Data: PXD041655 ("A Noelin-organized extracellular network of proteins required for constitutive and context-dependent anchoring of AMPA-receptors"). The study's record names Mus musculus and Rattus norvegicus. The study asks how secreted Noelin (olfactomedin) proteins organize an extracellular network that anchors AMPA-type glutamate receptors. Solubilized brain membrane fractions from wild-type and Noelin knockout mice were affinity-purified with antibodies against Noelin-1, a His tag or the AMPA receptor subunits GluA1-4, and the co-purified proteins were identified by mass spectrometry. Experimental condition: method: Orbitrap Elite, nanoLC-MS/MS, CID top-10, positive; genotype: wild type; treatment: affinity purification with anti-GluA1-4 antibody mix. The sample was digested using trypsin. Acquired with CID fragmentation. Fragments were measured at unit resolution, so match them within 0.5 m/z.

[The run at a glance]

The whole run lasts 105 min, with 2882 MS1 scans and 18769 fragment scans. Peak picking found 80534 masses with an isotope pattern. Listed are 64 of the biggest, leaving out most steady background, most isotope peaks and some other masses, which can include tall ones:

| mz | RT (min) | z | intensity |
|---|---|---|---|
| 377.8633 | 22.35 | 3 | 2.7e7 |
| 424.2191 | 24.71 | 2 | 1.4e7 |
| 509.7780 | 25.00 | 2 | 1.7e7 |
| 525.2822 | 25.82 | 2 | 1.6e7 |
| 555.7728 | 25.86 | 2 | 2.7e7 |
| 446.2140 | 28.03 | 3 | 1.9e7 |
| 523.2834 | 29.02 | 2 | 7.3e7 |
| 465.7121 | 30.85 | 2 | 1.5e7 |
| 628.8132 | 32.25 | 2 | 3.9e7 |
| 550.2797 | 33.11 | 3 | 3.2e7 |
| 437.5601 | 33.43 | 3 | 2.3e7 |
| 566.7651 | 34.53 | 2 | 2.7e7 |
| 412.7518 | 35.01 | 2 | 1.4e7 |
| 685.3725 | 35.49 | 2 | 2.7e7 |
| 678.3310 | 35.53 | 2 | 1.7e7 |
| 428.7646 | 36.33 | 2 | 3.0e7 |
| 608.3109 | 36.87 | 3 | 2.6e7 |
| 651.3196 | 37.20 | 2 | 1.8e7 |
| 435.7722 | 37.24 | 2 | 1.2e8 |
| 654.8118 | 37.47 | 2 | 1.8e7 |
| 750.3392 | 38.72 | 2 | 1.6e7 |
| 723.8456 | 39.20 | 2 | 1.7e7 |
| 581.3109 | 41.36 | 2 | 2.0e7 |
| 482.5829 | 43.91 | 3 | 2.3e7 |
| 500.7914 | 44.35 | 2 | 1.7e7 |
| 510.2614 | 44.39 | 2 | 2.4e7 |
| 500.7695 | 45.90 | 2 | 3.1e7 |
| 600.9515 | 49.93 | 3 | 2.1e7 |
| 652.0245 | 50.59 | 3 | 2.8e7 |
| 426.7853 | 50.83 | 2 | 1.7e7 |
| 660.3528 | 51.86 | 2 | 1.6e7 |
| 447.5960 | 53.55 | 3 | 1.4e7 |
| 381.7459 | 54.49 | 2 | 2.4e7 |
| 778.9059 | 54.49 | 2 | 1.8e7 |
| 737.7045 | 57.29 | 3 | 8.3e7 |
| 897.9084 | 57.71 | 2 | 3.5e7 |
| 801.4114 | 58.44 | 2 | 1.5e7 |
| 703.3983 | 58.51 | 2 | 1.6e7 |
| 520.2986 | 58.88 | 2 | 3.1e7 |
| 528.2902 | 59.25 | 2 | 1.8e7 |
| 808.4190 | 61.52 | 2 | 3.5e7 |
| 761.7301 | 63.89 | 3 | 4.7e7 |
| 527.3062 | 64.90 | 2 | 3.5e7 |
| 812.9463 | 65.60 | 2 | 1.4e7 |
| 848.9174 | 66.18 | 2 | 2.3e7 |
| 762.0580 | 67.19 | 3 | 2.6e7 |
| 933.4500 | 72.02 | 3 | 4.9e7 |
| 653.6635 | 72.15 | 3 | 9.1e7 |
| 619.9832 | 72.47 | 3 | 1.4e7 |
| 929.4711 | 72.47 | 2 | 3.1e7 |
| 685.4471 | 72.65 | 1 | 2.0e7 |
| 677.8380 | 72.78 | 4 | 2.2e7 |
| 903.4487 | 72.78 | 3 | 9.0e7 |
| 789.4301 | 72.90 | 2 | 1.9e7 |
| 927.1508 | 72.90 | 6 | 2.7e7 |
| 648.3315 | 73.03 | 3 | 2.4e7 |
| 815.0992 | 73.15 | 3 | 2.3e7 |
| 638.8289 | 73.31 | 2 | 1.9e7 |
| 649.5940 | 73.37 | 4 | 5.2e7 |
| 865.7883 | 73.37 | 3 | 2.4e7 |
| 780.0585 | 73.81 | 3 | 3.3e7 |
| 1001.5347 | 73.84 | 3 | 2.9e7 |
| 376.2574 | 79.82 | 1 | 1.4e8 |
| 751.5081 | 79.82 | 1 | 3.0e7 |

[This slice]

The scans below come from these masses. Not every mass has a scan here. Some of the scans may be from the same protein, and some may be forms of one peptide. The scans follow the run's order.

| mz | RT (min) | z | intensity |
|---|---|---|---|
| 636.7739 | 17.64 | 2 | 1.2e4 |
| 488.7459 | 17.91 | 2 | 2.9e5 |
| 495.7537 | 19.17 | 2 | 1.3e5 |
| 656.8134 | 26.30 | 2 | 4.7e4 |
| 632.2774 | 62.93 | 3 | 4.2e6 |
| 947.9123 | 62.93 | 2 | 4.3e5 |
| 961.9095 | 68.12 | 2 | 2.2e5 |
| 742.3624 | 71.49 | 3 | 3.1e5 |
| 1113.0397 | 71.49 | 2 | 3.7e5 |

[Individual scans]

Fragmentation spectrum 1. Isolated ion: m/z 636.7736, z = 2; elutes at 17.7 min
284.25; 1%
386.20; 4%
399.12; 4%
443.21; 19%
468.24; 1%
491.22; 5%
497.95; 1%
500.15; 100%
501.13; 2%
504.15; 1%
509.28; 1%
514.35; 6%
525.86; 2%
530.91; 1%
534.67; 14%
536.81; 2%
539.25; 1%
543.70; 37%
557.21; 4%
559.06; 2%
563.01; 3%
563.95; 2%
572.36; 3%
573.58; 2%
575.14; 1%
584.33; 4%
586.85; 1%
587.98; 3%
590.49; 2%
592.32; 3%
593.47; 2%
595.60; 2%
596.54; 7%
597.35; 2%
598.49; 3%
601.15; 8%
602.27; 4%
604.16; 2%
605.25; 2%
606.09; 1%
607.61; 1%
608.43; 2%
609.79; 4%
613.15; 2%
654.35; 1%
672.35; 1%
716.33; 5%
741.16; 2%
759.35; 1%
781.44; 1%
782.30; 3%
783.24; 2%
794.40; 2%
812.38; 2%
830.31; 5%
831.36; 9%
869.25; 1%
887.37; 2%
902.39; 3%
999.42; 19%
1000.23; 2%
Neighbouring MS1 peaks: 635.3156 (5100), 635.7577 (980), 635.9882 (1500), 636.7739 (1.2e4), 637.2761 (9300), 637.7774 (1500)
Ion assignments:
| m/z | ion |
|---|---|
| 500.15 | y11²⁺ |
| 543.70 | y12²⁺ |
| 999.42 | y11 |
| 443.21 | y5 |
| 534.67 | y12-H2O²⁺ |
| 831.36 | y9 |
| 601.15 | y7 |
| 514.35 | y6 |
| 830.31 | b9 |
| 716.33 | y8 |
| 584.33 | y7-NH3 |
| 602.27 | y7+i |
| 557.21 | b6 |
| 386.20 | y4 |
| 902.39 | y10 |
| 741.16 | b8-H2O |
| 887.37 | b10 |
| 812.38 | b9-H2O |
| 1000.23 | y11+i |
ID: DASPADDSAGPGGR [high]
Protein: DOMON domain-containing protein FRRS1L (Frrs1l, B1AXV0)

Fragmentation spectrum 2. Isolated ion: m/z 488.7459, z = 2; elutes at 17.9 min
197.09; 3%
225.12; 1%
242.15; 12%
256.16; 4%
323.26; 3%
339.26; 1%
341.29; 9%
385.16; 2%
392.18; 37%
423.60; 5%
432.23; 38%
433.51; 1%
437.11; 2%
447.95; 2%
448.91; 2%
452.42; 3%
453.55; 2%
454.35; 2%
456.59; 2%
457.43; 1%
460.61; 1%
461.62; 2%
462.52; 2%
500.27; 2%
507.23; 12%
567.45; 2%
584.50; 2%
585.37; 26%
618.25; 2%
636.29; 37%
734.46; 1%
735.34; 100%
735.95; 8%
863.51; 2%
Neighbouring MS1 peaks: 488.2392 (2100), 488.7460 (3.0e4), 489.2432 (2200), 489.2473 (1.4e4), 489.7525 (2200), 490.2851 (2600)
Ion assignments:
| m/z | ion |
|---|---|
| 735.34 | y6 |
| 432.23 | y7²⁺ |
| 392.18 | y3 |
| 636.29 | y5 |
| 585.37 | b5 |
| 242.15 | b2 |
| 507.23 | y4 |
| 341.29 | b3 |
| 323.26 | b3-H2O |
| 452.42 | b4-H2O |
| 618.25 | y5-H2O |
ID: IKVEDC(cam)GR [high]
Protein: DOMON domain-containing protein FRRS1L (Frrs1l, B1AXV0)

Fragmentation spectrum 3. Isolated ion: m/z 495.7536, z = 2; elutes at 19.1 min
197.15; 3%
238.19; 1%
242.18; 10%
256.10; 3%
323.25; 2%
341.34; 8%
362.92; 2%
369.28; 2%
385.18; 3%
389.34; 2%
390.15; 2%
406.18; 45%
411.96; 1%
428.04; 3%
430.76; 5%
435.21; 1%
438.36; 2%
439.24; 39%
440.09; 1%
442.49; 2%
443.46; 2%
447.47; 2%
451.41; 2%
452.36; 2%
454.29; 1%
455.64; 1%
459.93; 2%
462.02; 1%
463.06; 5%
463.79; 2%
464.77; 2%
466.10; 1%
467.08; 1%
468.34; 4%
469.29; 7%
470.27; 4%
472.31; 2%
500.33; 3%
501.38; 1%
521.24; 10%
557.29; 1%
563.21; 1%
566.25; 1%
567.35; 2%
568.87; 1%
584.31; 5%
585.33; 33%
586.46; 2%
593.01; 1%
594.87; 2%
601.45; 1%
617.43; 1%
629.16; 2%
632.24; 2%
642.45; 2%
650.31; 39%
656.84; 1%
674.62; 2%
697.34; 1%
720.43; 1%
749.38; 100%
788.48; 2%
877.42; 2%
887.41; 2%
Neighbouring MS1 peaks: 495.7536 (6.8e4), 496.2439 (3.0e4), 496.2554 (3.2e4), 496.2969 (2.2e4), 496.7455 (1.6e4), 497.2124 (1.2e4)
Compared with scan 2, this peptide measures about 14.02 Da heavier. Shared peaks include that scan's b2, b3 and b5. Moved by the same mass, divided by the ion's charge: scan 2's y3 to 406.18, y4 to 521.24, y5 to 650.31, y6 to 749.38, y7²⁺ to 439.24.
Ion assignments:
| m/z | ion |
|---|---|
| 749.38 | y6 |
| 406.18 | y3 |
| 650.31 | y5 |
| 439.24 | y7²⁺ |
| 585.33 | b5 |
| 242.18 | b2 |
| 521.24 | y4 |
| 341.34 | b3 |
| 470.27 | b4 |
| 586.46 | b5+i |
ID: IKVEDC(pam)GR [medium]
Protein: DOMON domain-containing protein FRRS1L (Frrs1l, B1AXV0), if the peptide is right

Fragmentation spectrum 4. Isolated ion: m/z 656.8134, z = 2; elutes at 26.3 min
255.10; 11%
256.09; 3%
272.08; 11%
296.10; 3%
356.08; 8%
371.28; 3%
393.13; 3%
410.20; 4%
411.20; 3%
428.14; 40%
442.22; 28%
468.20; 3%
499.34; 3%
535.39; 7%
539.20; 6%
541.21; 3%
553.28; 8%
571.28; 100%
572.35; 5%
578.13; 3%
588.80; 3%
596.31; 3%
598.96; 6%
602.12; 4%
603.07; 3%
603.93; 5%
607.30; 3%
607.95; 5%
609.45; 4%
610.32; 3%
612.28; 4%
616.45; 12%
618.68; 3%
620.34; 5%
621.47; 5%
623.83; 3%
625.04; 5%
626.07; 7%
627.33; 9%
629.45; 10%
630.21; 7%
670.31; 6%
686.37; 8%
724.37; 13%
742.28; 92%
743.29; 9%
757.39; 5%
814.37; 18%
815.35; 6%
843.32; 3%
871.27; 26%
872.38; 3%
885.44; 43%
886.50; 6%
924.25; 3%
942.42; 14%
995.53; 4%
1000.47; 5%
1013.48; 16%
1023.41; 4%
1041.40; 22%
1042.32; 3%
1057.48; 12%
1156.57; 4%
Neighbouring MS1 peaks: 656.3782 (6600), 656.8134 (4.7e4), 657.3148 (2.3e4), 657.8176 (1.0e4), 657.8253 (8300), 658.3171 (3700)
Ion assignments:
| m/z | ion |
|---|---|
| 571.28 | y5 |
| 742.28 | b8 |
| 885.44 | y9 |
| 428.14 | b4 |
| 442.22 | y4 |
| 871.27 | b9 |
| 1041.40 | b11 |
| 814.37 | y8 |
| 1013.48 | a11 |
| 942.42 | b10 |
| 724.37 | b8-H2O |
| 1057.48 | y11 |
| 255.10 | y2-NH3 |
| 272.08 | y2 |
| 743.29 | b8+i |
| 627.33 | b7 |
| 686.37 | y6 |
| 553.28 | y5-H2O |
| 886.50 | y9+i |
| 539.20 | b6-NH3 |
| 815.35 | y8+i |
| 757.39 | y7 |
| 572.35 | y5+i |
| 1000.47 | y10 |
| 410.20 | b4-H2O |
| 1023.41 | b11-H2O |
| 607.30 | y12²⁺ |
| 499.34 | b5 |
| 371.28 | y3 |
| 872.38 | b9+i |
| 256.09 | b2 |
| 843.32 | a9 |
| 296.10 | b3-NH3 |
| 1042.32 | b11+i |
| 924.25 | b10-H2O |
ID: (fo)-ARGDAGADEAVPR [fairly high]
Protein: DOMON domain-containing protein FRRS1L (Frrs1l, B1AXV0)

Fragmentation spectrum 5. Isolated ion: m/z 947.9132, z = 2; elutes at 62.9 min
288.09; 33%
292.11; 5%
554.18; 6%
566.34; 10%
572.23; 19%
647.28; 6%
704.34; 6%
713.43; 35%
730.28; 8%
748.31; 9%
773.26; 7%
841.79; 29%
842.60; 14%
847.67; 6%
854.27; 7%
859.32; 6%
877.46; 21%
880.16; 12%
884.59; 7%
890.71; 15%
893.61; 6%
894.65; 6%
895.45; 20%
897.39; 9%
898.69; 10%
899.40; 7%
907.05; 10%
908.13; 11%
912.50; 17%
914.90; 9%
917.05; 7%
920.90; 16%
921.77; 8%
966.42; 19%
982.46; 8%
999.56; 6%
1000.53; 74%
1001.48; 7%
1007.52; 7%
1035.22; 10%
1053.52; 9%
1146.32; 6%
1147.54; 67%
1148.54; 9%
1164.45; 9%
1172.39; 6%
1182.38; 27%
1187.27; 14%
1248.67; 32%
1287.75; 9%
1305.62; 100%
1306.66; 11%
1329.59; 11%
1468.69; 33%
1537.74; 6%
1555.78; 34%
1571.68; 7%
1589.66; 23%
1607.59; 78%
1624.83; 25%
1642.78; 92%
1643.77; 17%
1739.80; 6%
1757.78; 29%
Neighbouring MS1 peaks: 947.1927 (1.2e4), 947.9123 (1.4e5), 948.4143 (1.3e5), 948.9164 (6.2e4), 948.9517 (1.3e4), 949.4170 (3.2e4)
Ion assignments:
| m/z | ion |
|---|---|
| 1305.62 | y11 |
| 1642.78 | y14 |
| 1607.59 | b14 |
| 1000.53 | y8 |
| 1147.54 | y9 |
| 713.43 | y5 |
| 1555.78 | y13 |
| 1468.69 | y12 |
| 288.09 | y2 |
| 1248.67 | y10 |
| 1757.78 | y15 |
| 1182.38 | b11 |
| 1624.83 | y14-H2O |
| 1589.66 | b14-H2O |
| 877.46 | b8-H2O |
| 895.45 | b8 |
| 966.42 | b9 |
| 572.23 | b5-H2O |
| 1643.77 | y14+i |
| 912.50 | y7-NH3 |
| 1329.59 | b12 |
| 1306.66 | y11+i |
| 566.34 | y4 |
| 1148.54 | y9+i |
| 1053.52 | b10 |
| 1164.45 | b11-H2O |
| 748.31 | b7 |
| 730.28 | b7-H2O |
| 982.46 | y8-H2O |
| 1001.48 | y8+i |
| 647.28 | b6 |
| 1537.74 | y13-H2O |
| 1739.80 | y15-H2O |
ID: HDSSYGTFASEFYDLR [high]
Protein: DOMON domain-containing protein FRRS1L (Frrs1l, B1AXV0)

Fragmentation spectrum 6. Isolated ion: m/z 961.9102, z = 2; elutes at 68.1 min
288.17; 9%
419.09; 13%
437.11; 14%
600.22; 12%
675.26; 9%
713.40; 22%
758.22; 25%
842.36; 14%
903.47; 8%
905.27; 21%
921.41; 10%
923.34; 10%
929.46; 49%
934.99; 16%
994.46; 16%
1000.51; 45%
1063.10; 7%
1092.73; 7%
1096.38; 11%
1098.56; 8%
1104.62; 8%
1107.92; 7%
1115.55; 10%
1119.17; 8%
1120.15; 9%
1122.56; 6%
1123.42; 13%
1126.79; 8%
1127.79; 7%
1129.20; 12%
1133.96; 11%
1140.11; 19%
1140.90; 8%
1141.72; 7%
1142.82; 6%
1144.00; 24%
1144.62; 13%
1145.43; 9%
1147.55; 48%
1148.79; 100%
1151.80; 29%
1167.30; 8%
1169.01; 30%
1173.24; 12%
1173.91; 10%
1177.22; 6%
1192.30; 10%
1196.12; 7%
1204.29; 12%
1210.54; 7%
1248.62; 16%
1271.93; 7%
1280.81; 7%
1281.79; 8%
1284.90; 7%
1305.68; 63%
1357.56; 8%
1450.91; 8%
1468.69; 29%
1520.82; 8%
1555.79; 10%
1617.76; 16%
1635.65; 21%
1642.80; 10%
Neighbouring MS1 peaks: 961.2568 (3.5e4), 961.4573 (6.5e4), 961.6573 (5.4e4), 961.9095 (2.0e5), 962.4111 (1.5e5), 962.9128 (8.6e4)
Relative to scan 5, this peptide measures about 27.99 Da heavier. The peaks in common include scan 5's y5, y8, y9, y10, y11, y12, y13 and y14. Moved by the same mass: that scan's b6 to 675.26, b8 to 923.34, b9 to 994.46, b11 to 1210.54, b12 to 1357.56.
Ion assignments:
| m/z | ion |
|---|---|
| 1305.68 | y11 |
| 929.46 | y7 |
| 1147.55 | y9 |
| 1000.51 | y8 |
| 1468.69 | y12 |
| 758.22 | b7-H2O |
| 713.40 | y5 |
| 905.27 | b8-H2O |
| 1635.65 | b14 |
| 1248.62 | y10 |
| 994.46 | b9 |
| 842.36 | y6 |
| 437.11 | b4-H2O |
| 600.22 | b5-H2O |
| 923.34 | b8 |
| 1642.80 | y14 |
| 1555.79 | y13 |
| 288.17 | y2 |
| 675.26 | b6 |
| 1357.56 | b12 |
| 1210.54 | b11 |
ID: (fo)-HDSSYGTFASEFYDLR [medium]; alternatively HDS(fo)SYGTFASEFYDLR [very low]
The doubt is over which residue is modified.
Protein: DOMON domain-containing protein FRRS1L (Frrs1l, B1AXV0), if the peptide is right

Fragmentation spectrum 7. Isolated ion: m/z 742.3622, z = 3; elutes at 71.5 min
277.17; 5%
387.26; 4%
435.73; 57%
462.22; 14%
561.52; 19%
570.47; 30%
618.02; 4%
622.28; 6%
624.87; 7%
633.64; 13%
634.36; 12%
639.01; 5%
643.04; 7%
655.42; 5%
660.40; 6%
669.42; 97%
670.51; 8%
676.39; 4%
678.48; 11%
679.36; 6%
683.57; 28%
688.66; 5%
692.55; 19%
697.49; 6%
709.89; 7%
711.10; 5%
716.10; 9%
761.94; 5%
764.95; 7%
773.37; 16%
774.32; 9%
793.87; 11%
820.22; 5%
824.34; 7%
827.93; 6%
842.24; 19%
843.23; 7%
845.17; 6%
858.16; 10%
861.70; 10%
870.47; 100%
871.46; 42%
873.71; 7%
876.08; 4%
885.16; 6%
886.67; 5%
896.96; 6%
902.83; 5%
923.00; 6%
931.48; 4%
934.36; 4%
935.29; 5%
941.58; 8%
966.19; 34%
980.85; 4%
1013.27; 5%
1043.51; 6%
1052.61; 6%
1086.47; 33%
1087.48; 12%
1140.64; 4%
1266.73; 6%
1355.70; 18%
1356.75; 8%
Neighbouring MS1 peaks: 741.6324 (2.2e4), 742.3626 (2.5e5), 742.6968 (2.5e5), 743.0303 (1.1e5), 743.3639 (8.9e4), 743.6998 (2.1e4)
Ion assignments:
| m/z | ion |
|---|---|
| 870.47 | y8 |
| 669.42 | b12-H2O²⁺ |
| 435.73 | y8²⁺ |
| 871.46 | y8+i |
| 966.19 | y18-H2O²⁺ |
| 1086.47 | b9 |
| 570.47 | y11²⁺ |
| 683.57 | y13-H2O²⁺ |
| 692.55 | y13²⁺ |
| 561.52 | y11-H2O²⁺ |
| 842.24 | b7 |
| 1355.70 | b12 |
| 773.37 | y7 |
| 462.22 | y4 |
| 633.64 | b11-H2O²⁺ |
| 1087.48 | b9+i |
| 678.48 | b12²⁺ |
| 793.87 | y15-NH3²⁺ or y15-H2O²⁺ |
| 858.16 | y16-H2O²⁺ |
| 774.32 | y7+i |
| 941.58 | y9 |
| 1356.75 | b12+i |
| 824.34 | b7-H2O |
| 843.23 | b7+i |
| 622.28 | b5 |
| 277.17 | b2 |
| 387.26 | y7²⁺ |
| 676.39 | y6 |
ID: YLSEEGYPFPTAPPVDPFAK [high]
Protein: DOMON domain-containing protein FRRS1L (Frrs1l, B1AXV0)

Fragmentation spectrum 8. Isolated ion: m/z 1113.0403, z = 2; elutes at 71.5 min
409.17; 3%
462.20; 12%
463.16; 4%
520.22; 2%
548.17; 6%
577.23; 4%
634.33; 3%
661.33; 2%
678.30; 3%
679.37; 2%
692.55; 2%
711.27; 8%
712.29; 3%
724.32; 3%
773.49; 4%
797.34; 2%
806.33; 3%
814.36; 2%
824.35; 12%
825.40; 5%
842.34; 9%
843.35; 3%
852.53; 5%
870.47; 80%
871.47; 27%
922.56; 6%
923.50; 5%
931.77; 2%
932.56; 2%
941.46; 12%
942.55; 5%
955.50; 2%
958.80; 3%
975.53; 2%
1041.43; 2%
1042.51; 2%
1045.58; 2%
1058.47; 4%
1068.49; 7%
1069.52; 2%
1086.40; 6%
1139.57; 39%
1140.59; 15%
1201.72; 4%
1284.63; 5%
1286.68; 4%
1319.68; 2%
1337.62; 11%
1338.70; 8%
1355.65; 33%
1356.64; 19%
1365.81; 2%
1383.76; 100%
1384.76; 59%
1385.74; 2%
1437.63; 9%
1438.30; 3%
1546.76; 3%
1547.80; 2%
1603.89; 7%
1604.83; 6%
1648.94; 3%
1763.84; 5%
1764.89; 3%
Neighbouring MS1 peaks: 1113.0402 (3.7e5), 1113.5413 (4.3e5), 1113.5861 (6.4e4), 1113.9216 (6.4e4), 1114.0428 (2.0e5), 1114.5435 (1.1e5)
The same neutral mass as scan 7, in a different charge state and at about the same time. The peaks in common include that scan's b7, b9, b12, y4, y7, y8, y9 and y13²⁺.
Ion assignments:
| m/z | ion |
|---|---|
| 1383.76 | y13 |
| 870.47 | y8 |
| 1384.76 | y13+i |
| 1139.57 | y11 |
| 1355.65 | b12 |
| 871.47 | y8+i |
| 1356.64 | b12+i |
| 1140.59 | y11+i |
| 462.20 | y4 |
| 824.35 | b7-H2O |
| 941.46 | y9 |
| 1337.62 | b12-H2O |
| 842.34 | b7 |
| 1338.70 | b12-H2O+i |
| 1068.49 | b9-H2O |
| 1603.89 | y15 |
| 1604.83 | y15+i |
| 1086.40 | b9 |
| 825.40 | b7-H2O+i |
| 852.53 | y8-H2O |
| 1763.84 | b16 |
| 942.55 | y9+i |
| 1284.63 | b11 |
| 1286.68 | y12 |
| 463.16 | y4+i |
| 577.23 | y5 |
| 773.49 | y7 |
| 1058.47 | a9 |
| 1764.89 | b16+i |
| 843.35 | b7+i |
| 1546.76 | y14 |
| 1069.52 | b9-H2O+i |
| 1042.51 | y10 |
| 692.55 | y13²⁺ |
| 814.36 | a7 |
| 661.33 | b6-H2O |
| 1365.81 | y13-H2O |
| 1547.80 | y14+i |
ID: YLSEEGYPFPTAPPVDPFAK [high]
Protein: DOMON domain-containing protein FRRS1L (Frrs1l, B1AXV0)

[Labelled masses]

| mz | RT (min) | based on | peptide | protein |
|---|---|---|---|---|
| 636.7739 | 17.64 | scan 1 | DASPADDSAGPGGR | Frrs1l |
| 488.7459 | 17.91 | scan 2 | IKVEDC(cam)GR | Frrs1l |
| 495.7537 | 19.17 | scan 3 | IKVEDC(pam)GR (uncertain) | Frrs1l, if the peptide is right |
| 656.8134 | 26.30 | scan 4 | (fo)-ARGDAGADEAVPR | Frrs1l |
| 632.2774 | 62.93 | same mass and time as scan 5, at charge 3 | HDSSYGTFASEFYDLR | Frrs1l |
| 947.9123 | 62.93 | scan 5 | HDSSYGTFASEFYDLR | Frrs1l |
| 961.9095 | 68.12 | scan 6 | (fo)-HDSSYGTFASEFYDLR (uncertain) | Frrs1l, if the peptide is right |
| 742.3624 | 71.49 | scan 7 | YLSEEGYPFPTAPPVDPFAK | Frrs1l |
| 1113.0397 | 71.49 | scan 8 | YLSEEGYPFPTAPPVDPFAK | Frrs1l |

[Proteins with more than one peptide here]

- Scans 1, 2, 4, 5, 7 and 8: 5 peptides of DOMON domain-containing protein FRRS1L (Frrs1l, B1AXV0). These scans cover residues 27-40 and 46-102 of its 293 residues. Scans 3 and 6 may belong here too.